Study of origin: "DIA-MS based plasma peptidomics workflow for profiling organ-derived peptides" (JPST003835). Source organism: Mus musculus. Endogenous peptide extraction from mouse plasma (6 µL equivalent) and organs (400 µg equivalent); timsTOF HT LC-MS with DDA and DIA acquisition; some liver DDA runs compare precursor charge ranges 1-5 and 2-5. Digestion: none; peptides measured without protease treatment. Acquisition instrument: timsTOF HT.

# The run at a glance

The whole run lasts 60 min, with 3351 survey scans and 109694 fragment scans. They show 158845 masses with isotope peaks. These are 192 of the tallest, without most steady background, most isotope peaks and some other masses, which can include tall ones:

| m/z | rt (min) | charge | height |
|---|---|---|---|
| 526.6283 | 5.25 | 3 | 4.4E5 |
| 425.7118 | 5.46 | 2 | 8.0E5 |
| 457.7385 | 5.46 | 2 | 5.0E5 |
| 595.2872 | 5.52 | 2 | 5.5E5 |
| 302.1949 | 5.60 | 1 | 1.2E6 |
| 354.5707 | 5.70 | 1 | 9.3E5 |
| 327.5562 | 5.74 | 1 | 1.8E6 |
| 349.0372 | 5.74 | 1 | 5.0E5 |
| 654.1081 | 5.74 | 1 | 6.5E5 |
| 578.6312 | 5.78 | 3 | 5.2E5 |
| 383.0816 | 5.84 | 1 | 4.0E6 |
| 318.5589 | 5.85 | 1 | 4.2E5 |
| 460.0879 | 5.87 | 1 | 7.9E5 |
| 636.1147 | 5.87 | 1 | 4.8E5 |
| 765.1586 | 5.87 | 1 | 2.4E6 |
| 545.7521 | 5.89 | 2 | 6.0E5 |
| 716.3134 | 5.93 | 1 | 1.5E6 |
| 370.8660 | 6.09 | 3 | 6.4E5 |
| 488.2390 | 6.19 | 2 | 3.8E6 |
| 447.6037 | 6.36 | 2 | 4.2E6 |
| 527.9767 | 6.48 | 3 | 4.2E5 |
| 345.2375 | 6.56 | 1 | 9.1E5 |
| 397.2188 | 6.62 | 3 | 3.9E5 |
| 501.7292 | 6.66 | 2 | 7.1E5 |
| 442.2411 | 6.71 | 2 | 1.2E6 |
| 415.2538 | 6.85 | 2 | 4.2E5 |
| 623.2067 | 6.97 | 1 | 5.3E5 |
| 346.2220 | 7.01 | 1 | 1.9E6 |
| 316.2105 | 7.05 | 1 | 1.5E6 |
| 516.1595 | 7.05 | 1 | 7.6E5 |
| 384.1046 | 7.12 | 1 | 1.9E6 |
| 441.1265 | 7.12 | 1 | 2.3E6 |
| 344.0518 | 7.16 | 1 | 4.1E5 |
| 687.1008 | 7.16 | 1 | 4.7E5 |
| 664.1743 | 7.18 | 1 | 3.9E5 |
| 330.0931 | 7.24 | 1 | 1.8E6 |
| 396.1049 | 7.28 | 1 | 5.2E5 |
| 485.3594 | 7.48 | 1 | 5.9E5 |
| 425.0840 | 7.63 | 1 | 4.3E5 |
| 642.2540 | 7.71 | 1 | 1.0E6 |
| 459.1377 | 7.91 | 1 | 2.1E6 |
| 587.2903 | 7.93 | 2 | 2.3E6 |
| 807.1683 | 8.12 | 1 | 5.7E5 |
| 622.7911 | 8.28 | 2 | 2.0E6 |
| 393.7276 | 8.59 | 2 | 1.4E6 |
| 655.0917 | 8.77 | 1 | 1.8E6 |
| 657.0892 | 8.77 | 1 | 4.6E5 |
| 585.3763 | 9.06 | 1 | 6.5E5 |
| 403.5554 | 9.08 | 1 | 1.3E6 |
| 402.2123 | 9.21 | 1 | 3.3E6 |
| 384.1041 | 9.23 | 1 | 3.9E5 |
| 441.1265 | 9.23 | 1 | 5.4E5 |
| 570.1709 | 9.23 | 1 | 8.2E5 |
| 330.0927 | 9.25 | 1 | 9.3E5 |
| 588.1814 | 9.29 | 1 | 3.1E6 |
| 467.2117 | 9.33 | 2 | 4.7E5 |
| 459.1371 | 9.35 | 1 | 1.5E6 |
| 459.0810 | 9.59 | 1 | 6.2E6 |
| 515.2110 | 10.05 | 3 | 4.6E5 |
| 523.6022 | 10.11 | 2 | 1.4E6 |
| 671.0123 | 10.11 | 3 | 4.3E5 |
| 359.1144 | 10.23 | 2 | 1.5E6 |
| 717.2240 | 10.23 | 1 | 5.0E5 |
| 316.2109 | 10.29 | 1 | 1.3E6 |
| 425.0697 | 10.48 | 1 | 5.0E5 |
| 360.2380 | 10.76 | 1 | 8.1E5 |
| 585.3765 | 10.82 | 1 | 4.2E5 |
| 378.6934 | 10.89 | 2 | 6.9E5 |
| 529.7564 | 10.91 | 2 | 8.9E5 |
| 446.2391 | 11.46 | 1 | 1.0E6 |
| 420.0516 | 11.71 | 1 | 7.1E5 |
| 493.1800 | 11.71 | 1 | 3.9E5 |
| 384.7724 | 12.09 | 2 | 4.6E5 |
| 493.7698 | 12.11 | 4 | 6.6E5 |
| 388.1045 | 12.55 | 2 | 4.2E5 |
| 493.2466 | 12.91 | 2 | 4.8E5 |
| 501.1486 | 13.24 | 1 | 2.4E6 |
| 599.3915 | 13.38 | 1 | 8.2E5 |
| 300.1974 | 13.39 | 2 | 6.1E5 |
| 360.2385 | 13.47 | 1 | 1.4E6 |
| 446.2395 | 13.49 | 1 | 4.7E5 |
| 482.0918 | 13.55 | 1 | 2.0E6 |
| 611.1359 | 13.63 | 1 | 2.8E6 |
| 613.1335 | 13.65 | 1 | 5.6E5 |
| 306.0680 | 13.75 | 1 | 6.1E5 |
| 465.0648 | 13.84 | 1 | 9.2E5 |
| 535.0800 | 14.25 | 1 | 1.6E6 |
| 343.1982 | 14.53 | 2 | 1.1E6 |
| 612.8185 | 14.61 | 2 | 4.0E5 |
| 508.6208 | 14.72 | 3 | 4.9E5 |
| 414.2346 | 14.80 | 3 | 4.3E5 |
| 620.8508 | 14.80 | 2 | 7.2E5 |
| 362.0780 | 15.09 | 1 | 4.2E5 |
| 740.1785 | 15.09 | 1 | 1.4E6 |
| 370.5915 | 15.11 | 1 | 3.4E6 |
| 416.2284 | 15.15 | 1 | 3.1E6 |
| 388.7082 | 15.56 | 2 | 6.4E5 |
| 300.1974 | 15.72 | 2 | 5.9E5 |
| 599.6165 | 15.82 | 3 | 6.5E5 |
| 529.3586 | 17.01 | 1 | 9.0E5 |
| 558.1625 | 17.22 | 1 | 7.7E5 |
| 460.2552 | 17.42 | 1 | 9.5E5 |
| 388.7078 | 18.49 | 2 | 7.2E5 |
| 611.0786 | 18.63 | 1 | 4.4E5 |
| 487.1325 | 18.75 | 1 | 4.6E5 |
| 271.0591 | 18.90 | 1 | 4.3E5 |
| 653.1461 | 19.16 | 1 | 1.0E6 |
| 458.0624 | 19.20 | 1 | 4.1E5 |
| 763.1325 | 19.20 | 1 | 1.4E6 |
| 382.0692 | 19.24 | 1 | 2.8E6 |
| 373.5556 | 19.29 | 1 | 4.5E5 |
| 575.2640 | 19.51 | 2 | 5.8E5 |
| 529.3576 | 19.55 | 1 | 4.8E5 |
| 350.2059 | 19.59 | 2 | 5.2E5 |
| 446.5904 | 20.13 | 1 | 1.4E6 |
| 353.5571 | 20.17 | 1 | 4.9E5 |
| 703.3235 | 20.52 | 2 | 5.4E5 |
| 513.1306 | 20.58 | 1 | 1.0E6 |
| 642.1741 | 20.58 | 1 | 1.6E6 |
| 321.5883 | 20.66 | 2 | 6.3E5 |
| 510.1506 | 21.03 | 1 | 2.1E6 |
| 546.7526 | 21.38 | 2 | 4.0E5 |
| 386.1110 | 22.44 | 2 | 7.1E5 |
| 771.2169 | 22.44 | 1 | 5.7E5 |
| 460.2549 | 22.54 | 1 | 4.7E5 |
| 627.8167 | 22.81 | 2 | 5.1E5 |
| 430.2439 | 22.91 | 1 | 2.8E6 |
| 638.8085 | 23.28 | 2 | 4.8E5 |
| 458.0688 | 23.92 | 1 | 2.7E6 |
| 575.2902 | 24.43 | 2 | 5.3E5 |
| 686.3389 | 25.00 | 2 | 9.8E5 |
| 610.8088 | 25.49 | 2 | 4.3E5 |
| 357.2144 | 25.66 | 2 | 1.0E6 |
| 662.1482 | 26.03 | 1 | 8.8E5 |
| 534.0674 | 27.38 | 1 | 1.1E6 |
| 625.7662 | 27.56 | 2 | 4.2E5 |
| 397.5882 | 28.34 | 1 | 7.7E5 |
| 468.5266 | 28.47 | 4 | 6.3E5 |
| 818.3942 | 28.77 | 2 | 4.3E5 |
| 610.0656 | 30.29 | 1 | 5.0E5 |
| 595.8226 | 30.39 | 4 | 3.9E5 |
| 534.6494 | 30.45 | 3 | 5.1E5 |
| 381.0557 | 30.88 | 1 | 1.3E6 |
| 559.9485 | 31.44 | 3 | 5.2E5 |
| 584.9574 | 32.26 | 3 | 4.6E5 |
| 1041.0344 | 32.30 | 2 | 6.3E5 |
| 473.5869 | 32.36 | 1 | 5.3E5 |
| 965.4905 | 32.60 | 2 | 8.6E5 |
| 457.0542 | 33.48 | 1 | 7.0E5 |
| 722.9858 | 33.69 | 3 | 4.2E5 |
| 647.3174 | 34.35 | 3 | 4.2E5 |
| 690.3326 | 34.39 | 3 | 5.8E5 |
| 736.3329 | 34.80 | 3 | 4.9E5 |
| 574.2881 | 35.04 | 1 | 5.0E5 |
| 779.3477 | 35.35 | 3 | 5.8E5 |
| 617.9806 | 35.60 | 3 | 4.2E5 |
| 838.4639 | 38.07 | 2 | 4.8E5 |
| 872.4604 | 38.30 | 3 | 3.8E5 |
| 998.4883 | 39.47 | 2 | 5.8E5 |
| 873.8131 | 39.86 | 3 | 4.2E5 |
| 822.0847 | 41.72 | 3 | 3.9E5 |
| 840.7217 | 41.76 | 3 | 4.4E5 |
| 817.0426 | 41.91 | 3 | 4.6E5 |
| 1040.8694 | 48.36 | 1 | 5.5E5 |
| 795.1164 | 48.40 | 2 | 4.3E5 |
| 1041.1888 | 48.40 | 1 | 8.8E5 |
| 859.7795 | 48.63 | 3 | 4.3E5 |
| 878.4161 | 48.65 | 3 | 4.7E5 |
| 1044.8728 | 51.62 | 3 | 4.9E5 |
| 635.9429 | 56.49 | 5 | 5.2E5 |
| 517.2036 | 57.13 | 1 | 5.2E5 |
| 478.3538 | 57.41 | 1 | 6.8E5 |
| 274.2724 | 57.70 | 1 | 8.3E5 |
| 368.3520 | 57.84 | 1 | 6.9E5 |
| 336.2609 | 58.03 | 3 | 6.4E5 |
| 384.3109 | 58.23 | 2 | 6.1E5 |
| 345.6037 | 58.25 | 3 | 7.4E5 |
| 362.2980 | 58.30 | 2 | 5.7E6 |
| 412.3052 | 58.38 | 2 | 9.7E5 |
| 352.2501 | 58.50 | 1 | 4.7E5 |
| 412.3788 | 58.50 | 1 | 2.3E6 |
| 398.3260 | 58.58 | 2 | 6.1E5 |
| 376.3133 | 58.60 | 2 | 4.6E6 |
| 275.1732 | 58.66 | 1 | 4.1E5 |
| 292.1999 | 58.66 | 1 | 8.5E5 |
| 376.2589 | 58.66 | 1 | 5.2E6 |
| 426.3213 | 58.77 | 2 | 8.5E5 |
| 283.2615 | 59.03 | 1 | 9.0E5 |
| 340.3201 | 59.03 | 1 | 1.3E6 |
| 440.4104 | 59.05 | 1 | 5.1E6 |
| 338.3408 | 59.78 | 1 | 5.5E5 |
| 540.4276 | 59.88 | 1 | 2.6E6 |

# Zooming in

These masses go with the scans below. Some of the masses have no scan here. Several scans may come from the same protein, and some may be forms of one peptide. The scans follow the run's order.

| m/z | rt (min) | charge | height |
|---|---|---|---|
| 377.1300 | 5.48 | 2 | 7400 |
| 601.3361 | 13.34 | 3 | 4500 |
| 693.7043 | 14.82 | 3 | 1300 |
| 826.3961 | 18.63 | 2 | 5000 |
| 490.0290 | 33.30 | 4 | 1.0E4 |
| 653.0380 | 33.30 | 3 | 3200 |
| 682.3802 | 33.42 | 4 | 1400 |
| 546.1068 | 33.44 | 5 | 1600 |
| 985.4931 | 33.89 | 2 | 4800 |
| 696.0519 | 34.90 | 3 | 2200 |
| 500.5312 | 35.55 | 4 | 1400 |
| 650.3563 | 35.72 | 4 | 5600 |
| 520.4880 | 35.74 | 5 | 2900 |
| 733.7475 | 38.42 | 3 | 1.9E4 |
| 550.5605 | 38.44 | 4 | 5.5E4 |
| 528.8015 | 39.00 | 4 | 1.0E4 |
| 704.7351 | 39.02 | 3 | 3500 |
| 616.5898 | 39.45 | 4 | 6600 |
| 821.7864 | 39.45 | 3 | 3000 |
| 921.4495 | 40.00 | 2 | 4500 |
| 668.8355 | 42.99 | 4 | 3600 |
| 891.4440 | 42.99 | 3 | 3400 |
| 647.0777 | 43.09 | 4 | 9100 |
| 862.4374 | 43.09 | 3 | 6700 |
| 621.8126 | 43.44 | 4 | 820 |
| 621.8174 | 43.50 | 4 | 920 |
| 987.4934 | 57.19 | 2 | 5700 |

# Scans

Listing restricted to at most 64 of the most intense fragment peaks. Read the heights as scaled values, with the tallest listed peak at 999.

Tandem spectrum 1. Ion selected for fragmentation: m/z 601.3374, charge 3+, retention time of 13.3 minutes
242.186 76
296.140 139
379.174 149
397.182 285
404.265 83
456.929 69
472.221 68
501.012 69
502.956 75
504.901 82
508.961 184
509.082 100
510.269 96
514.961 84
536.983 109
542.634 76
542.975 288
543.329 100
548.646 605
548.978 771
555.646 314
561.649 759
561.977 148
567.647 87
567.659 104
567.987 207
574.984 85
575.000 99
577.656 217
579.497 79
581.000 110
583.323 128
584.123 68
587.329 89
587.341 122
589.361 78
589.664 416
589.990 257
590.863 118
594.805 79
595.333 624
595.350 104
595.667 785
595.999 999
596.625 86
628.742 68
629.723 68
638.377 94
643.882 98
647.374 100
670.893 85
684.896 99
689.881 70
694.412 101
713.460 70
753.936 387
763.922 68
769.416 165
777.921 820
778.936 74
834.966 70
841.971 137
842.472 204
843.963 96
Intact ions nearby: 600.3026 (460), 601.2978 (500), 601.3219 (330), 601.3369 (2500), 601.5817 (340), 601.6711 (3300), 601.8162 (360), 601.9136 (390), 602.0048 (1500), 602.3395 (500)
Fragment assignments:
* 296.140 = b_3
* 379.174 = b_4-H2O
* 397.182 = b_4
* 510.269 = b_5
* 548.646 = y_14³⁺
* 548.978 = y_14³⁺+i
* 577.656 = y_15³⁺
* 595.333 = precursor-H2O³⁺
* 595.667 = precursor-NH3³⁺
* 595.999 = precursor-NH3³⁺+i
* 684.896 = b_12²⁺
* 694.412 = y_12-H2O²⁺
* 753.936 = y_13²⁺
* 769.416 = b_14-NH3²⁺
* 777.921 = b_14²⁺
* 841.971 = b_15²⁺
* 842.472 = b_15²⁺+i
Match: ASHTLKLANRLYGEKT (90%)
Source protein: Leukocyte elastase inhibitor A (Serpinb1a, Q9D154) (or a close relative)

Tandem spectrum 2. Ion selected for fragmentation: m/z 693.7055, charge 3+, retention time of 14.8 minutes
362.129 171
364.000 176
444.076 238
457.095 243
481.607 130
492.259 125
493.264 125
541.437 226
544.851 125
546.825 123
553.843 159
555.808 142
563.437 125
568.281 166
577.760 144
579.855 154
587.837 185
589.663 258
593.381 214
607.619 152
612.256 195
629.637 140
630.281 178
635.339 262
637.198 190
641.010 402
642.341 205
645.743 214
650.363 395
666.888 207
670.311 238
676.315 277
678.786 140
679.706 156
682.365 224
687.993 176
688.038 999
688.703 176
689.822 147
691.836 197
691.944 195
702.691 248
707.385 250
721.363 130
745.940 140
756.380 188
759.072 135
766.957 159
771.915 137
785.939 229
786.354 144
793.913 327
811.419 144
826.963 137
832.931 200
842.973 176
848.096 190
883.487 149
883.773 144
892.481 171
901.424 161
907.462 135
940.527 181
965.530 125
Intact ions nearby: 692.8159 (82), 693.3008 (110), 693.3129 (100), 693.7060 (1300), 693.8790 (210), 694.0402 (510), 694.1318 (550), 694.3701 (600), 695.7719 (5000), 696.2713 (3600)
Fragment assignments:
* 492.259 = b_5-H2O
* 546.825 = b_10²⁺
* 641.010 = y_16³⁺
* 688.038 = precursor-NH3³⁺
* 721.363 = y_12²⁺
* 883.487 = b_16-H2O²⁺
* 892.481 = b_16²⁺
* 965.530 = b_17-NH3²⁺
Match: ASHTLKLANRLYGEKTYN (60%); or another sequence or form (40%)
Source protein: Leukocyte elastase inhibitor A (Serpinb1a, Q9D154) (or a close relative), if the peptide is right

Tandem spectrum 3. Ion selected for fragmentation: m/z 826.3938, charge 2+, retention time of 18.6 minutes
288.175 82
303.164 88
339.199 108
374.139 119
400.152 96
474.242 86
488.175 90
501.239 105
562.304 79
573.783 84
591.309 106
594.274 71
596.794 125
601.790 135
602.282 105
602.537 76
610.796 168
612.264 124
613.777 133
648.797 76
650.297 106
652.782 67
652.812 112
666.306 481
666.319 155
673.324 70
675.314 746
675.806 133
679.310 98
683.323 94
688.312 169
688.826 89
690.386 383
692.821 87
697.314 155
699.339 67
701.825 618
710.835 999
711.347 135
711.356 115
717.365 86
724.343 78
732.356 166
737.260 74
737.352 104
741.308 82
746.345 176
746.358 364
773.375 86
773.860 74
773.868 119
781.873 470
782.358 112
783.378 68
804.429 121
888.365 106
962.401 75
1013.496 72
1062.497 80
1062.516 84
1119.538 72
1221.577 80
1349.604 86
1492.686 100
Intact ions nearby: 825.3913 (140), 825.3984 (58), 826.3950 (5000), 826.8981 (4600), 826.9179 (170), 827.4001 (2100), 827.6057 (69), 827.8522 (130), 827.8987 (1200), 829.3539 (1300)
Fragment assignments:
* 303.164 = y_4
* 591.309 = b_5
* 601.790 = b_11-H2O²⁺
* 602.282 = b_11-NH3²⁺
* 610.796 = b_11²⁺
* 666.306 = b_12-H2O²⁺
* 675.314 = b_12²⁺
* 690.386 = b_6
* 701.825 = b_13-H2O²⁺
* 710.835 = b_13²⁺
* 737.352 = b_14-H2O²⁺
* 746.358 = b_14²⁺
* 781.873 = b_15²⁺
* 804.429 = b_7
* 962.401 = y_10
* 1062.516 = b_9
* 1119.538 = b_10
* 1349.604 = b_12
Match: KSFVEVNEEGTEAAAA (99%)
Source protein: Leukocyte elastase inhibitor A (Serpinb1a, Q9D154)

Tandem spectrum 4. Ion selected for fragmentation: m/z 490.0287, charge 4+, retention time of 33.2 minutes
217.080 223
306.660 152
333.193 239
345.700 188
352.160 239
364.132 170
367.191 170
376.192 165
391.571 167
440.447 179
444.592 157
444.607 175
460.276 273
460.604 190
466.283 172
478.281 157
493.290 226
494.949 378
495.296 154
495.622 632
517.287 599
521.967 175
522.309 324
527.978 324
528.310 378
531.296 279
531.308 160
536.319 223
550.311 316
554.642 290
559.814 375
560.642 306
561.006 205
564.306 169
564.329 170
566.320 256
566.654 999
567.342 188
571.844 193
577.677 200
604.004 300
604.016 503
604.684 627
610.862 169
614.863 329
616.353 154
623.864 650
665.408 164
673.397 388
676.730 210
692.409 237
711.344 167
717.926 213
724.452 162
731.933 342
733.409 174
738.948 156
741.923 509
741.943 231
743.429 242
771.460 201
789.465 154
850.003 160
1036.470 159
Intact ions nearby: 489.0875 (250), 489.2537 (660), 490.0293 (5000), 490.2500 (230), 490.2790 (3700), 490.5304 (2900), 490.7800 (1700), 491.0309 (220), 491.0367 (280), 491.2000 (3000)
Fragment assignments:
* 217.080 = y_2-H2O
* 306.660 = b_5²⁺
* 352.160 = int(DVH)
* 364.132 = y_3
* 376.192 = b_3
* 494.949 = y_12³⁺
* 527.978 = y_13³⁺
* 528.310 = y_13³⁺+i
* 559.814 = y_9²⁺
* 566.320 = y_14³⁺
* 604.016 = y_15³⁺
* 614.863 = y_10-H2O²⁺
* 623.864 = y_10²⁺
* 673.397 = y_11²⁺
* 731.933 = b_12-H2O²⁺
* 733.409 = y_12-NH3²⁺
* 741.923 = y_12²⁺
Match: FIDVHVKLPRFKIEES (99%)
Source protein: Leukocyte elastase inhibitor A (Serpinb1a, Q9D154)

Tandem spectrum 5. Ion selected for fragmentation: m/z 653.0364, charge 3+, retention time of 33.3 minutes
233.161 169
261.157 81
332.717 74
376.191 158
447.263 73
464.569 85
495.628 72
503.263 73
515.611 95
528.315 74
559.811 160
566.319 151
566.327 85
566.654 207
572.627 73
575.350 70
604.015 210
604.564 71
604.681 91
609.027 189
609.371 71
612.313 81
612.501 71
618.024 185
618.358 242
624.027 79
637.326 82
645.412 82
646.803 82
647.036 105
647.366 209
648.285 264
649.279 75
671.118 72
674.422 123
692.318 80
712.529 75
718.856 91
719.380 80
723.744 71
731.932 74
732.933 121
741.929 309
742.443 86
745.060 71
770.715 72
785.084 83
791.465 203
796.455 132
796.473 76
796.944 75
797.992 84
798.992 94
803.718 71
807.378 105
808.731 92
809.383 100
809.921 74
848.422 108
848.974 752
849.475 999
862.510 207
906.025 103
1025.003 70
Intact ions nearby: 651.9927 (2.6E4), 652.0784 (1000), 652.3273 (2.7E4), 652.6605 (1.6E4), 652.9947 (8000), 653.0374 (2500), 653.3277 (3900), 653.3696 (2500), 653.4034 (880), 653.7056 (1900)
The same neutral mass as scan 4, in a different charge state and at about the same time. The peaks in common include scan 4's b_3, y_9²⁺, y_12²⁺, y_14³⁺ and y_15³⁺.
Fragment assignments:
* 233.161 = a_2
* 261.157 = b_2
* 376.191 = b_3
* 503.263 = y_8²⁺
* 559.811 = y_9²⁺
* 566.319 = y_14³⁺
* 566.654 = y_14³⁺+i
* 604.015 = y_15³⁺
* 612.313 = b_5
* 647.036 = precursor-H2O³⁺
* 647.366 = precursor-NH3³⁺
* 731.932 = b_12-H2O²⁺
* 732.933 = y_12-H2O²⁺
* 741.929 = y_12²⁺
* 791.465 = y_13²⁺
* 848.974 = y_14²⁺
* 849.475 = y_14²⁺+i
Match: FIDVHVKLPRFKIEES (90%)
Source protein: Leukocyte elastase inhibitor A (Serpinb1a, Q9D154)

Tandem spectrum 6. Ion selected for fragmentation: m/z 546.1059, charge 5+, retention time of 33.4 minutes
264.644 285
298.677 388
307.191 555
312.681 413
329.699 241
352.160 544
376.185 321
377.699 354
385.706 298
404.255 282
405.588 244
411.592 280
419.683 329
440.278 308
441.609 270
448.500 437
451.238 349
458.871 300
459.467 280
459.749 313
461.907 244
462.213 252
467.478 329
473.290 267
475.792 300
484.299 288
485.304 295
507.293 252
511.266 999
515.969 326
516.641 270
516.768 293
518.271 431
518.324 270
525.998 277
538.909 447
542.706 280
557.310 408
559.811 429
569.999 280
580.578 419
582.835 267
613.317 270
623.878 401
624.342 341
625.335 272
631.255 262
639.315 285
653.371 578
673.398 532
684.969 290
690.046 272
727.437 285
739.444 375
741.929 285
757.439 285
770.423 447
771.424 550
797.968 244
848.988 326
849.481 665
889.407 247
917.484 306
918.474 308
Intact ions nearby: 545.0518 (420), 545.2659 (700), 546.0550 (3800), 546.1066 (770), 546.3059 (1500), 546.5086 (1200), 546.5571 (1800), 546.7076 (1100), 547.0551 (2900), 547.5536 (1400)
Compared with scan 5, this peptide measures about 769.41 Da heavier. Shared peaks include scan 5's y_9²⁺, y_12²⁺ and y_14²⁺.
Fragment assignments:
* 264.644 = b_4²⁺
* 312.681 = b_5-NH3²⁺
* 352.160 = int(DVH)
* 376.185 = int(FID)
* 385.706 = b_6²⁺
* 511.266 = b_4-NH3
* 542.706 = precursor-NH3⁵⁺
* 559.811 = y_9²⁺
* 624.342 = b_5-NH3
* 673.398 = y_11²⁺
* 741.929 = y_12²⁺
* 770.423 = b_6
* 848.988 = y_14²⁺
* 917.484 = b_7
Match: KRENLEFIDVHVKLPRFKIEES (90%)
Source protein: Leukocyte elastase inhibitor A (Serpinb1a, Q9D154)

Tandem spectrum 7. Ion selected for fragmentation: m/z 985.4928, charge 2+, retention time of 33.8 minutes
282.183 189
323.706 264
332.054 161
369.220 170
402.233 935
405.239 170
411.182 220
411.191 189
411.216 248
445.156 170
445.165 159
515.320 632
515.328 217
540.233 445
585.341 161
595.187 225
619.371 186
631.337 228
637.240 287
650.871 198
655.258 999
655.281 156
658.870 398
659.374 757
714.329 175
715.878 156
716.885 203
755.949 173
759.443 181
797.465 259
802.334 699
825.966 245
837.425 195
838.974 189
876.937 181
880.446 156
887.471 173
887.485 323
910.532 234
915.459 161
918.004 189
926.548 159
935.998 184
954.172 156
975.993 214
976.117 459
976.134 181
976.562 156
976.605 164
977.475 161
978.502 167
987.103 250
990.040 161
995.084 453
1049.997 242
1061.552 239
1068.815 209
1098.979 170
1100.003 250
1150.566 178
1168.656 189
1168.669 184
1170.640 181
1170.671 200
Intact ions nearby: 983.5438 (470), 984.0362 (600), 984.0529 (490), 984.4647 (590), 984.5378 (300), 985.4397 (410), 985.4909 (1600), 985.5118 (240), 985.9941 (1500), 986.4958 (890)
Fragment assignments:
* 282.183 = int(PLA)
* 402.233 = y_4
* 411.191 = b_4
* 445.156 = int(AEED)
* 515.320 = y_5
* 540.233 = b_5
* 637.240 = b_6-H2O
* 655.258 = b_6
* 715.878 = y_13²⁺
* 802.334 = b_7
* 876.937 = b_16²⁺
* 880.446 = y_16²⁺
* 887.485 = y_8
* 1168.656 = y_11
Match: (pyro)-QVAEEDFPLAEKDLPSAK (99%)
Source protein: Lithostathine-2 (Reg2, Q08731)

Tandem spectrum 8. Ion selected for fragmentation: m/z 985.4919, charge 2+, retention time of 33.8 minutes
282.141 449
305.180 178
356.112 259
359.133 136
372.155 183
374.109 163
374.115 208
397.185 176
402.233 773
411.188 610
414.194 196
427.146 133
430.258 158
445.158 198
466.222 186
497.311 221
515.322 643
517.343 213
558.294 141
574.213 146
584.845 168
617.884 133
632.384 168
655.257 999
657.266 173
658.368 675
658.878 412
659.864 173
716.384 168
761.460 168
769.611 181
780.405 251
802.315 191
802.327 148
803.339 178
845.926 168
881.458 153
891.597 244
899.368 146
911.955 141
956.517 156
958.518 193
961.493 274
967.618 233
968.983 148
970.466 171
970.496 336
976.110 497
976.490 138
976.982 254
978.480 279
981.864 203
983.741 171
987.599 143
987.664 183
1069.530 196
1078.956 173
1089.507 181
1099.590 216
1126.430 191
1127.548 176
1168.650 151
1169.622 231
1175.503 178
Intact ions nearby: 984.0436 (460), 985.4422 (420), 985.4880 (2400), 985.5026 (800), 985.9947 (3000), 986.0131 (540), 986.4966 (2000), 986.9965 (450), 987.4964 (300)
The same precursor as scan 7 and at about the same time. Recurring here: scan 7's b_4, b_6, b_7, y_4, y_5 and y_11.
Fragment assignments:
* 282.141 = b_3
* 305.180 = y_3
* 402.233 = y_4
* 411.188 = b_4
* 445.158 = int(AEED)
* 497.311 = y_5-H2O
* 515.322 = y_5
* 655.257 = b_6
* 658.368 = y_12²⁺
* 780.405 = y_14²⁺
* 802.327 = b_7
* 899.368 = b_8
* 958.518 = y_9
* 976.490 = precursor-H2O²⁺
* 976.982 = precursor-NH3²⁺
* 1168.650 = y_11
Match: (pyro)-QVAEEDFPLAEKDLPSAK (99%)
Source protein: Lithostathine-2 (Reg2, Q08731)

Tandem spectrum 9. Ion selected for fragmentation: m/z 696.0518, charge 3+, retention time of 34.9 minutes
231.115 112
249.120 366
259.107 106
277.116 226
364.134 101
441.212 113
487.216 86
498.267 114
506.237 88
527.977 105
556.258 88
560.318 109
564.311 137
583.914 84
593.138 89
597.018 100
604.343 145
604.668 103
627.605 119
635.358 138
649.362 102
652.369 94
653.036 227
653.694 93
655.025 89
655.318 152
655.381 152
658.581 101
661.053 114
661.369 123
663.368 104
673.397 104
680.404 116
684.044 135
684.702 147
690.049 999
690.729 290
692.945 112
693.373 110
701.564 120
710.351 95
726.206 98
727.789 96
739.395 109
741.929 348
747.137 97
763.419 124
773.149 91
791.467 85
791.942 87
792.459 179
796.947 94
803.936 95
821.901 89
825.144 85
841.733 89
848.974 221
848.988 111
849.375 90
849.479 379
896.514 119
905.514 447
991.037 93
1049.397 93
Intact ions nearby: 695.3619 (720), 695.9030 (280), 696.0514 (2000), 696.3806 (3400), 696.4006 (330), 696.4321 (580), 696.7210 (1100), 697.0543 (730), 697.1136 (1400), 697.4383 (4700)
Relative to scan 5, this peptide measures about 129.05 Da heavier. Shared peaks include scan 5's y_12²⁺, y_13²⁺ and y_14²⁺.
Fragment assignments:
* 249.120 = a_2
* 259.107 = b_2-H2O
* 277.116 = b_2
* 364.134 = y_3
* 487.216 = b_4-H2O
* 653.036 = y_16³⁺
* 673.397 = y_11²⁺
* 690.049 = precursor-H2O³⁺
* 741.929 = y_12²⁺
* 791.467 = y_13²⁺
* 796.947 = b_13-NH3²⁺
* 848.974 = y_14²⁺
* 849.479 = y_14²⁺+i
* 896.514 = y_15-H2O²⁺
* 905.514 = y_15²⁺
* 991.037 = b_16²⁺
Match: EFIDVHVKLPRFKIEES (90%)
Source protein: Leukocyte elastase inhibitor A (Serpinb1a, Q9D154)

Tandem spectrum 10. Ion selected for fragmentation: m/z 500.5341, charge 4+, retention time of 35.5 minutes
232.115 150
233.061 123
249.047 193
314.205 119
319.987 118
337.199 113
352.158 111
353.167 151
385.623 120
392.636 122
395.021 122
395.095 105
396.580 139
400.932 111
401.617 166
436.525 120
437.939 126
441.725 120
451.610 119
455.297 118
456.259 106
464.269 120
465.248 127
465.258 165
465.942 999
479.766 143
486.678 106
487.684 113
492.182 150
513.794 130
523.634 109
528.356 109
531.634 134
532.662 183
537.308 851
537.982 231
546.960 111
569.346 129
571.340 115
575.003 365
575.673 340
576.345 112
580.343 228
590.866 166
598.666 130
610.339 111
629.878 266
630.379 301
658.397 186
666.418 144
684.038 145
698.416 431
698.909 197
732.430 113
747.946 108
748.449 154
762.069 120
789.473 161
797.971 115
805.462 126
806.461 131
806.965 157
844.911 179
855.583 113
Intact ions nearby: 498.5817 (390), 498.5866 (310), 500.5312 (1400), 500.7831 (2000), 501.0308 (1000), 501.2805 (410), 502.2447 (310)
Relative to scan 9, this peptide measures about 87.03 Da lighter. Shifted by that mass, divided by the ion's charge: scan 9's y_11²⁺ to 629.878 (y_10²⁺ here), y_12²⁺ to 698.416 (y_11²⁺ here), y_13²⁺ to 747.946 (y_12²⁺ here).
Fragment assignments:
* 352.158 = int(DVH)
* 465.248 = int(IDVH)
* 465.942 = y_11³⁺
* 537.308 = b_13³⁺
* 571.340 = y_9-H2O²⁺
* 575.003 = b_14³⁺
* 580.343 = y_9²⁺
* 629.878 = y_10²⁺
* 630.379 = y_10²⁺+i
* 698.416 = y_11²⁺
* 747.946 = y_12²⁺
* 748.449 = y_12²⁺+i
* 805.462 = b_13²⁺
Match: EFIDVHVKLPRFKIEE (90%)
Source protein: Leukocyte elastase inhibitor A (Serpinb1a, Q9D154)

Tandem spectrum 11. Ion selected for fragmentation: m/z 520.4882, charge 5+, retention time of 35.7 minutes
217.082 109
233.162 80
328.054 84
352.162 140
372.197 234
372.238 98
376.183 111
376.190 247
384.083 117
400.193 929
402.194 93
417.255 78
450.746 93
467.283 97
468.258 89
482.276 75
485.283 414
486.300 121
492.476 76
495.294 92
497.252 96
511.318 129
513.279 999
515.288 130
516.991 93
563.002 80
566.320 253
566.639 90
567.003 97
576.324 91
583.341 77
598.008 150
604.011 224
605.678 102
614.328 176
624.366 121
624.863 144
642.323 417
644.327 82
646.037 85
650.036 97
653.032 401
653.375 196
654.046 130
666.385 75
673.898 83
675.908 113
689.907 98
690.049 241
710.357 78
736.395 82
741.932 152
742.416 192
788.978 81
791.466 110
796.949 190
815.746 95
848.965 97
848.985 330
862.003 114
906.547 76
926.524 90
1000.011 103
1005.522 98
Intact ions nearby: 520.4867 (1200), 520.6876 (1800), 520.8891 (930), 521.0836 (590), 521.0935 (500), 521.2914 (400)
Against scan 9, the neutral mass is about 512.27 Da heavier. Shared peaks include that scan's y_12²⁺, y_13²⁺, y_14²⁺ and y_16³⁺.
Fragment assignments:
* 217.082 = y_2-H2O
* 352.162 = int(DVH)
* 372.197 = a_3
* 400.193 = b_3
* 485.283 = a_4
* 513.279 = b_4
* 566.320 = y_14³⁺
* 604.011 = y_15³⁺
* 614.328 = a_5
* 642.323 = b_5
* 653.032 = y_16³⁺
* 741.932 = y_12²⁺
* 791.466 = y_13²⁺
* 848.965 = y_14²⁺
* 1005.522 = y_8
Match: RENLEFIDVHVKLPRFKIEES (90%)
Source protein: Leukocyte elastase inhibitor A (Serpinb1a, Q9D154)

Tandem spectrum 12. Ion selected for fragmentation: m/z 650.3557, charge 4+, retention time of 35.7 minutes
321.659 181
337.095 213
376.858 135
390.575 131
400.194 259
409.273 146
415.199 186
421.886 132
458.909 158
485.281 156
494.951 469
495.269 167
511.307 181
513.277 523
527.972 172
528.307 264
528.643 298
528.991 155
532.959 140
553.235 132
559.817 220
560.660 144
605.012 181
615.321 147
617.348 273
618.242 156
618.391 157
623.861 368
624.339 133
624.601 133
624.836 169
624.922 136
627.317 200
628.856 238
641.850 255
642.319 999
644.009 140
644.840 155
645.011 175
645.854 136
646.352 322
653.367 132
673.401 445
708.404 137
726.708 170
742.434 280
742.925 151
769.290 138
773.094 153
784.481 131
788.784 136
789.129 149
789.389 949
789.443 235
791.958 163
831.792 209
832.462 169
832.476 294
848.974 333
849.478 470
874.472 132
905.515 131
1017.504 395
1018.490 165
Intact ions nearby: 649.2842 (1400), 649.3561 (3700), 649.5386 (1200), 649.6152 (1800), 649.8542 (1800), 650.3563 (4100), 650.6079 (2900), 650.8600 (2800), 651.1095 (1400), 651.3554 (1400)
Same neutral mass as scan 11, in a different charge state and at about the same time. The peaks in common include scan 11's b_3, b_4, b_5 and y_14²⁺.
Fragment assignments:
* 321.659 = b_5²⁺
* 400.194 = b_3
* 485.281 = a_4
* 494.951 = y_12³⁺
* 495.269 = b_4-H2O
* 513.277 = b_4
* 527.972 = y_13³⁺
* 528.307 = y_13³⁺+i
* 528.643 = y_13³⁺+2i
* 559.817 = y_9²⁺
* 623.861 = y_10²⁺
* 627.317 = b_10²⁺
* 642.319 = b_5
* 645.854 = precursor-H2O⁴⁺
* 673.401 = y_11²⁺
* 788.784 = b_19³⁺
* 789.389 = b_6
* 831.792 = b_20³⁺
* 848.974 = y_14²⁺
* 849.478 = y_14²⁺+i
* 905.515 = y_15²⁺
* 1017.504 = b_8
Match: RENLEFIDVHVKLPRFKIEES (99%)
Source protein: Leukocyte elastase inhibitor A (Serpinb1a, Q9D154)

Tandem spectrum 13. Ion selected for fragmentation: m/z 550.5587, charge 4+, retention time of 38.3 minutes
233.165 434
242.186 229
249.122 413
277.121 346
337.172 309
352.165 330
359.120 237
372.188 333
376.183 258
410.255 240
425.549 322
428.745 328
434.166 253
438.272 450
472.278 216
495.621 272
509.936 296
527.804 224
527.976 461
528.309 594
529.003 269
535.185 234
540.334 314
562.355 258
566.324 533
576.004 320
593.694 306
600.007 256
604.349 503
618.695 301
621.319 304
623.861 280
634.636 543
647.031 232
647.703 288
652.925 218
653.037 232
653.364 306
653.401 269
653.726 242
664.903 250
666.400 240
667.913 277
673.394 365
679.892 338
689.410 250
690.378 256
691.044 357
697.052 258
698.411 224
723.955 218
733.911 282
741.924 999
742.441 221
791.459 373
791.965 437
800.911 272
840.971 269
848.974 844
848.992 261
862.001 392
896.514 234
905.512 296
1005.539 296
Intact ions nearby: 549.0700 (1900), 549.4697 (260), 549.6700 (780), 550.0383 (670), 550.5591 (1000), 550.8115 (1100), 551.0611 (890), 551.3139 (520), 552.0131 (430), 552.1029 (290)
Against scan 9, this peptide measures about 113.07 Da heavier. Shared peaks include that scan's y_11²⁺, y_12²⁺, y_13²⁺, y_14²⁺, y_15²⁺ and y_16³⁺.
Fragment assignments:
* 372.188 = b_3-H2O
* 527.976 = y_13³⁺
* 528.309 = y_13³⁺+i
* 566.324 = y_14³⁺
* 623.861 = y_10²⁺
* 653.037 = y_16³⁺
* 673.394 = y_11²⁺
* 741.924 = y_12²⁺
* 791.459 = y_13²⁺
* 791.965 = y_13²⁺+i
* 848.974 = y_14²⁺
* 862.001 = b_14²⁺
* 896.514 = y_15-H2O²⁺
* 905.512 = y_15²⁺
* 1005.539 = y_8
Match: LEFIDVHVKLPRFKIEES (99%)
Source protein: Leukocyte elastase inhibitor A (Serpinb1a, Q9D154)

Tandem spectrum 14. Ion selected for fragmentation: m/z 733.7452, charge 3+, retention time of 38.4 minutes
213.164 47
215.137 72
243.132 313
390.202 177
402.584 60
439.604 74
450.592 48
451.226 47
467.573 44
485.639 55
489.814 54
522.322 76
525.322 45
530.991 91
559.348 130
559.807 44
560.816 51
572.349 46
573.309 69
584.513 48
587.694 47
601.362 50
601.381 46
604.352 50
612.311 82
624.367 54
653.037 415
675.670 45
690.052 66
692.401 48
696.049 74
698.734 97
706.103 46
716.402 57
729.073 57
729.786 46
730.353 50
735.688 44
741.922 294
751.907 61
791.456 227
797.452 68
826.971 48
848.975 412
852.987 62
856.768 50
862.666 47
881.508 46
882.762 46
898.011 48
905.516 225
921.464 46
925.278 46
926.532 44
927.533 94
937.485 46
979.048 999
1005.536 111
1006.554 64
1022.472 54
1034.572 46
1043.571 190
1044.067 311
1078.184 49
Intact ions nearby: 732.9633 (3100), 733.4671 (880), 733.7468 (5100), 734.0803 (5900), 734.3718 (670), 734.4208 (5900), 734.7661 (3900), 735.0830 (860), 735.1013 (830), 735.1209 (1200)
The same neutral mass as scan 13, in a different charge state and at about the same time. The peaks in common include scan 13's y_8, y_12²⁺, y_13²⁺, y_14²⁺, y_15²⁺ and y_16³⁺.
Fragment assignments:
* 215.137 = a_2
* 243.132 = b_2
* 390.202 = b_3
* 451.226 = int(DVHV)
* 559.807 = y_9²⁺
* 653.037 = y_16³⁺
* 696.049 = y_17³⁺
* 741.922 = y_12²⁺
* 791.456 = y_13²⁺
* 848.975 = y_14²⁺
* 852.987 = b_14-H2O²⁺
* 905.516 = y_15²⁺
* 979.048 = y_16²⁺
* 1005.536 = y_8
* 1034.572 = y_17-H2O²⁺
* 1043.571 = y_17²⁺
* 1044.067 = y_17²⁺+i
Match: LEFIDVHVKLPRFKIEES (90%)
Source protein: Leukocyte elastase inhibitor A (Serpinb1a, Q9D154)

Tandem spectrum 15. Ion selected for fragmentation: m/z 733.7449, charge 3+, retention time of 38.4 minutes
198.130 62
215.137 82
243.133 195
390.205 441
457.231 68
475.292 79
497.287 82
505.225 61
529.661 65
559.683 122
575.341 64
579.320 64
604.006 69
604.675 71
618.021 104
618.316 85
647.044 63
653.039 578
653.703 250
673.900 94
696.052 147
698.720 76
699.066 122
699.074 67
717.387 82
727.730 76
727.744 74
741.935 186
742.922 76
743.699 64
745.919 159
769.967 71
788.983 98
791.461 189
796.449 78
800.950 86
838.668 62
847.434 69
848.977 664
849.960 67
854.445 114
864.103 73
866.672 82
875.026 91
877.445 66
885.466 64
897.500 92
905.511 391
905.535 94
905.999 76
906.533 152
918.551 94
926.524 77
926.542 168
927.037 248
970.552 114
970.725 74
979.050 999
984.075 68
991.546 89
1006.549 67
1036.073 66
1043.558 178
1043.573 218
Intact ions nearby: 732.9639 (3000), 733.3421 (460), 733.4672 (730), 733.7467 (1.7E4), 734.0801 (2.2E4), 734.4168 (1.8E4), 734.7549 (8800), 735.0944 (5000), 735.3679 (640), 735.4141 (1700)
The same precursor as scan 14 and at about the same time. The peaks in common include scan 14's y_12²⁺, y_13²⁺, y_14²⁺, y_15²⁺, y_16²⁺, y_16³⁺, y_17²⁺ and y_17³⁺.
Fragment assignments:
* 215.137 = a_2
* 243.133 = b_2
* 390.205 = b_3
* 618.316 = b_5
* 653.039 = y_16³⁺
* 696.052 = y_17³⁺
* 717.387 = b_6
* 727.744 = precursor-H2O³⁺
* 741.935 = y_12²⁺
* 791.461 = y_13²⁺
* 848.977 = y_14²⁺
* 854.445 = b_7
* 905.511 = y_15²⁺
* 918.551 = b_15²⁺
* 970.552 = y_16-NH3²⁺
* 979.050 = y_16²⁺
* 1043.573 = y_17²⁺
Match: LEFIDVHVKLPRFKIEES (90%)
Source protein: Leukocyte elastase inhibitor A (Serpinb1a, Q9D154)

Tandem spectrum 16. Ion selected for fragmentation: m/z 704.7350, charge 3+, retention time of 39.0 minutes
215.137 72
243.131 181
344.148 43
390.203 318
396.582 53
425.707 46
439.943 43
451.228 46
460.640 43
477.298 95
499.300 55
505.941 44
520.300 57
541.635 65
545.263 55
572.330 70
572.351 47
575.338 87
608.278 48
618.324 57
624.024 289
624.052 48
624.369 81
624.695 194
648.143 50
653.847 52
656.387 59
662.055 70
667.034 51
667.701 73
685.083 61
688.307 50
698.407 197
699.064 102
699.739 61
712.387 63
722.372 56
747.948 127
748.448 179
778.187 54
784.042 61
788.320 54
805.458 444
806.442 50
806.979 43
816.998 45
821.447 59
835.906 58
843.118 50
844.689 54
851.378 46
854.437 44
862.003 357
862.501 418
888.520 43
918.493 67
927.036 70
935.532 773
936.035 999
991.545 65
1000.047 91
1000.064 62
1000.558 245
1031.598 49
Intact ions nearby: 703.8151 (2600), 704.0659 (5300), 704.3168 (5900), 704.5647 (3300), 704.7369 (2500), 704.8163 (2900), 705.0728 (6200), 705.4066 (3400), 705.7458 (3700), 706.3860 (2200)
Relative to scan 13, the neutral mass is about 87.02 Da lighter. Recurring here: scan 13's b_14²⁺. Shifted by that mass, divided by the ion's charge: that scan's y_12²⁺ to 698.407 (y_11²⁺ here), y_13²⁺ to 747.948 (y_12²⁺ here), y_14²⁺ to 805.458 (y_13²⁺ here), y_16³⁺ to 624.024 (y_15³⁺ here).
Fragment assignments:
* 215.137 = a_2
* 243.131 = b_2
* 390.203 = b_3
* 451.228 = int(DVHV)
* 618.324 = b_5
* 624.024 = y_15³⁺
* 667.034 = y_16³⁺
* 698.407 = y_11²⁺
* 699.064 = precursor-NH3³⁺
* 747.948 = y_12²⁺
* 748.448 = y_12²⁺+i
* 805.458 = y_13²⁺
* 821.447 = y_6
* 854.437 = b_7
* 862.003 = b_14²⁺
* 862.501 = b_14²⁺+i
* 918.493 = y_7
* 927.036 = y_15-NH3²⁺
* 935.532 = y_15²⁺
* 936.035 = y_15²⁺+i
* 991.545 = y_16-NH3²⁺
* 1000.047 = y_16²⁺
* 1031.598 = y_8
Match: LEFIDVHVKLPRFKIEE (99%)
Source protein: Leukocyte elastase inhibitor A (Serpinb1a, Q9D154)

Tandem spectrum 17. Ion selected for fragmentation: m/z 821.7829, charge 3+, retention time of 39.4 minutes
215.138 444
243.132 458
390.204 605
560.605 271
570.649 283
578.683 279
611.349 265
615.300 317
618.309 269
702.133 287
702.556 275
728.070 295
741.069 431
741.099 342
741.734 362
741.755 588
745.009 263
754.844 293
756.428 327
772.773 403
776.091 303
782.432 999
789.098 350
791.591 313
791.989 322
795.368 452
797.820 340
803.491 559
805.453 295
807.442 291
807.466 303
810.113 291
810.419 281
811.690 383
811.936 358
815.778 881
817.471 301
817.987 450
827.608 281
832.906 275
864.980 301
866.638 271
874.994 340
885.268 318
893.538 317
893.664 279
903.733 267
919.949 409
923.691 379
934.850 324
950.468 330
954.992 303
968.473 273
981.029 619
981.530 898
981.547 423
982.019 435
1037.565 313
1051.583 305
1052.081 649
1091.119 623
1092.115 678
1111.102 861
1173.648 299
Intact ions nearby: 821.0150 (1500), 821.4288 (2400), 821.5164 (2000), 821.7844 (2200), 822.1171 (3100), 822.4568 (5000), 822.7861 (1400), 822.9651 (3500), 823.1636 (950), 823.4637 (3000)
Compared with scan 14, this peptide measures about 264.11 Da heavier. Recurring here: that scan's b_2 and b_3. Moved by the same mass, divided by the ion's charge: that scan's y_14²⁺ to 981.029 (y_16²⁺ here), y_15²⁺ to 1037.565 (y_17²⁺ here), y_16²⁺ to 1111.102 (y_18²⁺ here), y_16³⁺ to 741.069 (y_18³⁺ here).
Fragment assignments:
* 215.138 = a_2
* 243.132 = b_2
* 390.204 = b_3
* 618.309 = b_5
* 741.069 = y_18³⁺
* 805.453 = y_13²⁺
* 815.778 = precursor-H2O³⁺
* 864.980 = y_14-H2O²⁺
* 981.029 = y_16²⁺
* 981.530 = y_16²⁺+i
* 1037.565 = y_17²⁺
* 1091.119 = b_18²⁺
* 1111.102 = y_18²⁺
Match: LEFIDVHVKLPRFKIEESYT (90%)
Source protein: Leukocyte elastase inhibitor A (Serpinb1a, Q9D154)

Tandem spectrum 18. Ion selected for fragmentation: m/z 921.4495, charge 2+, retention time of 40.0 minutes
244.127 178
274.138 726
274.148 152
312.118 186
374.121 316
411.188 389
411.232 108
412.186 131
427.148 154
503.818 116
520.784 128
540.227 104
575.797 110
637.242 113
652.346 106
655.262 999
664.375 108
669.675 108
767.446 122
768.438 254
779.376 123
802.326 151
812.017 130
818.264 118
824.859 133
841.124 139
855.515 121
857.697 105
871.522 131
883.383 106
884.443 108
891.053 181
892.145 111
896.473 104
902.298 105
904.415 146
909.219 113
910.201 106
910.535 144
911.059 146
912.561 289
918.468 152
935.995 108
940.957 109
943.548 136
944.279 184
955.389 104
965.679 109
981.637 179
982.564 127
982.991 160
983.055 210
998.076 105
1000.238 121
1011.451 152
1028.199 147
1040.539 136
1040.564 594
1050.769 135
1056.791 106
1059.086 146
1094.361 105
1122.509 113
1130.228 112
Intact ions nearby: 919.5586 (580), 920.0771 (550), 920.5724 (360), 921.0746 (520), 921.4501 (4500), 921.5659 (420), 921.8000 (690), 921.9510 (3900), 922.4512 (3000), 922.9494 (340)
Against scan 8, this peptide measures about 128.08 Da lighter. Recurring here: scan 8's b_4, b_6 and b_7. Moved by the same mass: scan 8's y_11 to 1040.564 (y_10 here).
Fragment assignments:
* 274.138 = y_3
* 374.121 = int(EED)
* 411.188 = b_4
* 520.784 = y_10²⁺
* 540.227 = b_5
* 637.242 = b_6-H2O
* 655.262 = b_6
* 802.326 = b_7
* 1040.564 = y_10
Match: (pyro)-QVAEEDFPLAEKDLPSA (90%)
Source protein: Lithostathine-2 (Reg2, Q08731)

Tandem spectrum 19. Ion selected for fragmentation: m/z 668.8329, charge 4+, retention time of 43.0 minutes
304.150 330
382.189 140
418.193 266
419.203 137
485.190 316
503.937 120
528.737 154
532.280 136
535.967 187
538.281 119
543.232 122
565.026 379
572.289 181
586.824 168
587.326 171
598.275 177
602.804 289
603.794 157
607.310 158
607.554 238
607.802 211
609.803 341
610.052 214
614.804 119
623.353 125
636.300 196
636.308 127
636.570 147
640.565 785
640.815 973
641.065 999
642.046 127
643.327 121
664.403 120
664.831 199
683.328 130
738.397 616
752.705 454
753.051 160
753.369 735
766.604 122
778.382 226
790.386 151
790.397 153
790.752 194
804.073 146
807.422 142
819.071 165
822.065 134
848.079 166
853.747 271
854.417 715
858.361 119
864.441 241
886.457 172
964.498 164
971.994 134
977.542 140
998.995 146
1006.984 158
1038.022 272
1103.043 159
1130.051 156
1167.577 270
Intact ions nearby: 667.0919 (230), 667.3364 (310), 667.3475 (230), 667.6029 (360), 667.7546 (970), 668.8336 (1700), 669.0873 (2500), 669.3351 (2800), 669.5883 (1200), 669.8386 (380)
Fragment assignments:
* 304.150 = y_3
* 418.193 = y_4
* 538.281 = y_13³⁺
* 598.275 = b_5
* 640.565 = y_21⁴⁺
* 640.815 = y_21⁴⁺+i
* 641.065 = y_21⁴⁺+2i
* 643.327 = y_16³⁺
* 738.397 = y_12²⁺
* 778.382 = y_19³⁺
* 790.397 = b_19³⁺
* 807.422 = y_7-NH3
* 853.747 = y_21³⁺
* 864.441 = y_14²⁺
* 964.498 = y_16²⁺
* 1038.022 = y_17²⁺
Match: LPEEEFTVDHPFIFFIRHNPTS (90%)
Source protein: Leukocyte elastase inhibitor A (Serpinb1a, Q9D154)

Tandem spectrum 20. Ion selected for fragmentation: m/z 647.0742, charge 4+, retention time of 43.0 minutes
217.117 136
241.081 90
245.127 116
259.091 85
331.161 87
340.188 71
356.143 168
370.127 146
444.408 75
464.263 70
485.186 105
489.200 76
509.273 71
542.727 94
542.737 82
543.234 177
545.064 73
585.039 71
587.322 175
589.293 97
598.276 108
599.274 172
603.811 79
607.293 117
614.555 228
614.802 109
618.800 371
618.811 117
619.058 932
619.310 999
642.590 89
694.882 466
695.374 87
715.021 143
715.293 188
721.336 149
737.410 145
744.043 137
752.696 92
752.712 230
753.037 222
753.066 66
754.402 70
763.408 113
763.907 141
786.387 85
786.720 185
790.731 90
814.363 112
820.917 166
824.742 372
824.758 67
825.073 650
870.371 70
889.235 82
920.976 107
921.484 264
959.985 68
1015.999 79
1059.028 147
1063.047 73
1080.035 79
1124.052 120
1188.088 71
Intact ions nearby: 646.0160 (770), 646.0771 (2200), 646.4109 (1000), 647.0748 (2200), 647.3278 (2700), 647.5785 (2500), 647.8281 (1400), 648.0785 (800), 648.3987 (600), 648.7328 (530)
Compared with scan 19, the neutral mass is about 87.03 Da lighter. The peaks in common include scan 19's b_5. Shifted by that mass, divided by the ion's charge: that scan's y_3 to 217.117 (y_2 here), y_4 to 331.161 (y_3 here), y_12²⁺ to 694.882 (y_11²⁺ here), y_13³⁺ to 509.273 (y_12³⁺ here), y_14²⁺ to 820.917 (y_13²⁺ here).
Fragment assignments:
* 217.117 = y_2
* 331.161 = y_3
* 340.188 = b_3
* 356.143 = int(PEE)
* 485.186 = int(PEEE)
* 509.273 = y_12³⁺
* 598.276 = b_5
* 599.274 = b_10²⁺
* 607.293 = y_5-NH3
* 694.882 = y_11²⁺
* 721.336 = b_12²⁺
* 737.410 = y_6
* 754.402 = y_12-H2O²⁺
* 763.408 = y_12²⁺
* 763.907 = y_12²⁺+i
* 820.917 = y_13²⁺
* 824.742 = y_20³⁺
* 825.073 = y_20³⁺+i
* 920.976 = y_15²⁺
* 1059.028 = y_17²⁺
* 1188.088 = y_19²⁺
Match: LPEEEFTVDHPFIFFIRHNPT (99%)
Source protein: Leukocyte elastase inhibitor A (Serpinb1a, Q9D154)

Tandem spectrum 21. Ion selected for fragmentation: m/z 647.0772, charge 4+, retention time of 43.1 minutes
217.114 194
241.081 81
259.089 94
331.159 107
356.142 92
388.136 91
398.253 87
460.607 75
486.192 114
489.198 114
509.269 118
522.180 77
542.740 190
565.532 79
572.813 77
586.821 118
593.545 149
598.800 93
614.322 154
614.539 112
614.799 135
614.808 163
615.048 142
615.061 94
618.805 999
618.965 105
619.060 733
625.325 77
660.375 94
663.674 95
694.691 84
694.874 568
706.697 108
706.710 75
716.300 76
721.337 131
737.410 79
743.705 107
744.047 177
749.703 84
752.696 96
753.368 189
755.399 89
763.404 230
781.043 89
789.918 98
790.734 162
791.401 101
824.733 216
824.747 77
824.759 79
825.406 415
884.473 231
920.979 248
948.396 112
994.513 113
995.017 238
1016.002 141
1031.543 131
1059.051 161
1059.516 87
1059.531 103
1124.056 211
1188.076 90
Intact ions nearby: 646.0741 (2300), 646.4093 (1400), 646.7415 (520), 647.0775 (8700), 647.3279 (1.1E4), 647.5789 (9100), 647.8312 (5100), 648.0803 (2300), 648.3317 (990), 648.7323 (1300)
The same precursor as scan 20 and at about the same time. The peaks in common include that scan's y_6, y_11²⁺, y_12²⁺, y_12³⁺, y_15²⁺, y_17²⁺, y_19²⁺ and y_20³⁺.
Fragment assignments:
* 217.114 = y_2
* 331.159 = y_3
* 356.142 = int(PEE)
* 388.136 = int(EEE)
* 509.269 = y_12³⁺
* 572.813 = y_9²⁺
* 614.322 = y_15³⁺
* 618.805 = y_20⁴⁺
* 619.060 = y_20⁴⁺+i
* 694.874 = y_11²⁺
* 706.697 = b_17³⁺
* 721.337 = b_12²⁺
* 737.410 = y_6
* 763.404 = y_12²⁺
* 824.733 = y_20³⁺
* 884.473 = y_7
* 920.979 = y_15²⁺
* 994.513 = y_16²⁺
* 995.017 = y_16²⁺+i
* 1031.543 = y_8
* 1059.051 = y_17²⁺
* 1059.531 = b_17²⁺
* 1188.076 = y_19²⁺
Match: LPEEEFTVDHPFIFFIRHNPT (99%)
Source protein: Leukocyte elastase inhibitor A (Serpinb1a, Q9D154)

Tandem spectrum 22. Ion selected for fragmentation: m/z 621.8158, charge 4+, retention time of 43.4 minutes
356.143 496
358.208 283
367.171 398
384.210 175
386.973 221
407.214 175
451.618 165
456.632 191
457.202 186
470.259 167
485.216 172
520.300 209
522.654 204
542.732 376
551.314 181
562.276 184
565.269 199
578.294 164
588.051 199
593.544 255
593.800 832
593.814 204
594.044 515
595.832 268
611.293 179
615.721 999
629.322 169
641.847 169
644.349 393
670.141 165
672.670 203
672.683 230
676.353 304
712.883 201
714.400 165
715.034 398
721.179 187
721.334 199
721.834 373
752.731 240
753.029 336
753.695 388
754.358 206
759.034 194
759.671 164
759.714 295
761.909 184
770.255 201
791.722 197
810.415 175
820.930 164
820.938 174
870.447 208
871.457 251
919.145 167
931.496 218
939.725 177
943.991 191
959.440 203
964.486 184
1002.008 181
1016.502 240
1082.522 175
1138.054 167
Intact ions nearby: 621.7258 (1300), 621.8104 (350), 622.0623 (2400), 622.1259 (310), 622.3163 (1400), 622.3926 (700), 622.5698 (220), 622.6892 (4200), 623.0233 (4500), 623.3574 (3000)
Compared with scan 20, this peptide measures about 101.03 Da lighter. The peaks in common include scan 20's b_12²⁺. Shifted by that mass, divided by the ion's charge: scan 20's y_11²⁺ to 644.349 (y_10²⁺ here), y_12²⁺ to 712.883 (y_11²⁺ here), y_15²⁺ to 870.447 (y_14²⁺ here).
Fragment assignments:
* 367.171 = y_3
* 593.544 = y_19⁴⁺
* 595.832 = y_9²⁺
* 644.349 = y_10²⁺
* 672.670 = y_16³⁺
* 712.883 = y_11²⁺
* 721.334 = b_12²⁺
* 870.447 = y_14²⁺
* 943.991 = y_15²⁺
Match: LPEEEFTVDHPFIFFIRHNP (90%)
Source protein: Leukocyte elastase inhibitor A (Serpinb1a, Q9D154)

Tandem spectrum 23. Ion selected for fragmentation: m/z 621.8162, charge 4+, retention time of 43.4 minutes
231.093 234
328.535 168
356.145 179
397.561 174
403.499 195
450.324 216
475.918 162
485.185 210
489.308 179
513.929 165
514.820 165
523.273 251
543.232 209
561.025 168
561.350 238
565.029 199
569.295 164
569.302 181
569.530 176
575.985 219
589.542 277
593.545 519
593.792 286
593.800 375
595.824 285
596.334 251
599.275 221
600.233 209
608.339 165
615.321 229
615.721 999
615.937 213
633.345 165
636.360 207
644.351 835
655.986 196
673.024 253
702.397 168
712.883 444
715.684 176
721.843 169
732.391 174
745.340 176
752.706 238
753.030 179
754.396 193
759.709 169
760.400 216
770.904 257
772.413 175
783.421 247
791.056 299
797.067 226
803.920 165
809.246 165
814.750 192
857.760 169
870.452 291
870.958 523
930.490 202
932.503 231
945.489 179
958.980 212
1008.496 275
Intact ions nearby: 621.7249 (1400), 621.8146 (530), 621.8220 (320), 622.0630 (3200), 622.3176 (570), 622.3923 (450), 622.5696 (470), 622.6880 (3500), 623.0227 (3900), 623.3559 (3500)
The same precursor as scan 22 and at about the same time. The peaks in common include that scan's y_9²⁺, y_10²⁺, y_11²⁺, y_14²⁺ and y_19⁴⁺.
Fragment assignments:
* 356.145 = int(PEE)
* 397.561 = y_9³⁺
* 485.185 = int(PEEE)
* 513.929 = y_12³⁺
* 523.273 = y_4
* 593.545 = y_19⁴⁺
* 593.792 = y_19⁴⁺+i
* 593.800 = y_19⁴⁺+i
* 595.824 = y_9²⁺
* 599.275 = b_10²⁺
* 636.360 = y_5
* 644.351 = y_10²⁺
* 712.883 = y_11²⁺
* 715.684 = y_17³⁺
* 745.340 = b_6
* 783.421 = y_6
* 791.056 = y_19³⁺
* 870.452 = y_14²⁺
* 870.958 = y_14²⁺+i
* 930.490 = y_7
* 1008.496 = y_16²⁺
Match: LPEEEFTVDHPFIFFIRHNP (99%)
Source protein: Leukocyte elastase inhibitor A (Serpinb1a, Q9D154)

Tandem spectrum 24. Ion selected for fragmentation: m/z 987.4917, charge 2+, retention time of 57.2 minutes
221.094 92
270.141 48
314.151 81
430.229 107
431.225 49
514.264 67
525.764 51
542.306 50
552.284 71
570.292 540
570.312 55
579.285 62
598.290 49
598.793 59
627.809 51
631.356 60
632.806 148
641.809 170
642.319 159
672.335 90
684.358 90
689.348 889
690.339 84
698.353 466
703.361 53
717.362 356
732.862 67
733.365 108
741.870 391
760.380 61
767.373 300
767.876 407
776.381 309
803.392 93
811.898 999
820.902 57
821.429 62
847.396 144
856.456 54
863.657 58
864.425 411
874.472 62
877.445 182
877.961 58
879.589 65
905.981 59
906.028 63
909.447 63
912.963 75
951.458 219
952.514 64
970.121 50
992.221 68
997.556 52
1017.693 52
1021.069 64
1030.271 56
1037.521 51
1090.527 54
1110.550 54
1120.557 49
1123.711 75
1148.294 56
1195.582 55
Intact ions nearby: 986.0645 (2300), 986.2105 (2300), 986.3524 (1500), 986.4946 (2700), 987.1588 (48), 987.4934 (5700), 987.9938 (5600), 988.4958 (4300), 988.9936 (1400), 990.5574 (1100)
Fragment assignments:
* 221.094 = y_2
* 552.284 = b_6-H2O
* 570.292 = b_6
* 579.285 = y_6
* 717.362 = b_7
* 847.396 = b_8-NH3
* 864.425 = b_8
* 951.458 = b_9
* 1110.550 = y_11
* 1195.582 = b_11
Match: SPTGNIFFSPFSISSALAM (90%)
Source protein: Leukocyte elastase inhibitor A (Serpinb1a, Q9D154)

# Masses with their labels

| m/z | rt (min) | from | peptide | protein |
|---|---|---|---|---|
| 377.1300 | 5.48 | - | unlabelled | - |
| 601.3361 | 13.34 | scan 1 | ASHTLKLANRLYGEKT | Serpinb1a (or a close relative) |
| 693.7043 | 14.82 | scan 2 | ASHTLKLANRLYGEKTYN (uncertain) | Serpinb1a (or a close relative), if the peptide is right |
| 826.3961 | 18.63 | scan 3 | KSFVEVNEEGTEAAAA | Serpinb1a |
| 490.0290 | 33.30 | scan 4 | FIDVHVKLPRFKIEES | Serpinb1a |
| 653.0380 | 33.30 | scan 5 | FIDVHVKLPRFKIEES | Serpinb1a |
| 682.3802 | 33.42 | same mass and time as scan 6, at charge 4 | KRENLEFIDVHVKLPRFKIEES | Serpinb1a |
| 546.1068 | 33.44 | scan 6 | KRENLEFIDVHVKLPRFKIEES | Serpinb1a |
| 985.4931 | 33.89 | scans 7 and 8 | (pyro)-QVAEEDFPLAEKDLPSAK | Reg2 |
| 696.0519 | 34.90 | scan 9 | EFIDVHVKLPRFKIEES | Serpinb1a |
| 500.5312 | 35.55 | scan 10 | EFIDVHVKLPRFKIEE | Serpinb1a |
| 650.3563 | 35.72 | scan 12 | RENLEFIDVHVKLPRFKIEES | Serpinb1a |
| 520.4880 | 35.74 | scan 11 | RENLEFIDVHVKLPRFKIEES | Serpinb1a |
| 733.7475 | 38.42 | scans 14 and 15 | LEFIDVHVKLPRFKIEES | Serpinb1a |
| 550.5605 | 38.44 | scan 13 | LEFIDVHVKLPRFKIEES | Serpinb1a |
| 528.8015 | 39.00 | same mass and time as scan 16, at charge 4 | LEFIDVHVKLPRFKIEE | Serpinb1a |
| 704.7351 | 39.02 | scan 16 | LEFIDVHVKLPRFKIEE | Serpinb1a |
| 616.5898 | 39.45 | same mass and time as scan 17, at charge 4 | LEFIDVHVKLPRFKIEESYT | Serpinb1a |
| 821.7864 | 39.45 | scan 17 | LEFIDVHVKLPRFKIEESYT | Serpinb1a |
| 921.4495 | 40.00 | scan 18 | (pyro)-QVAEEDFPLAEKDLPSA | Reg2 |
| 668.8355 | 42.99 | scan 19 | LPEEEFTVDHPFIFFIRHNPTS | Serpinb1a |
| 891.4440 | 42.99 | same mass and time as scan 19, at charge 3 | LPEEEFTVDHPFIFFIRHNPTS | Serpinb1a |
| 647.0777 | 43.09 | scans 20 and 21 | LPEEEFTVDHPFIFFIRHNPT | Serpinb1a |
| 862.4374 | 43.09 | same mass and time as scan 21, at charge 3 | LPEEEFTVDHPFIFFIRHNPT | Serpinb1a |
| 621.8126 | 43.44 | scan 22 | LPEEEFTVDHPFIFFIRHNP | Serpinb1a |
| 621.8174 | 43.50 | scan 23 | LPEEEFTVDHPFIFFIRHNP | Serpinb1a |
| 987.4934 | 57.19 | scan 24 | SPTGNIFFSPFSISSALAM | Serpinb1a |

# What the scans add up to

- Scans 1, 3, 4, 5, 6, 9, 10, 11, 12, 13, 14, 15, 16, 17, 19, 20, 21, 22, 23 and 24: 14 peptides of Leukocyte elastase inhibitor A (Serpinb1a, Q9D154). These scans cover residues 23-41, 82-97, 260-283, 321-336 and 347-368 of its 379 residues. 1 of the peptides could also come from a close relative. Scan 2 may belong here too.
- Scans 7, 8 and 18: 2 peptides of Lithostathine-2 (Reg2, Q08731). These scans cover residues 23-40 of its 173 residues.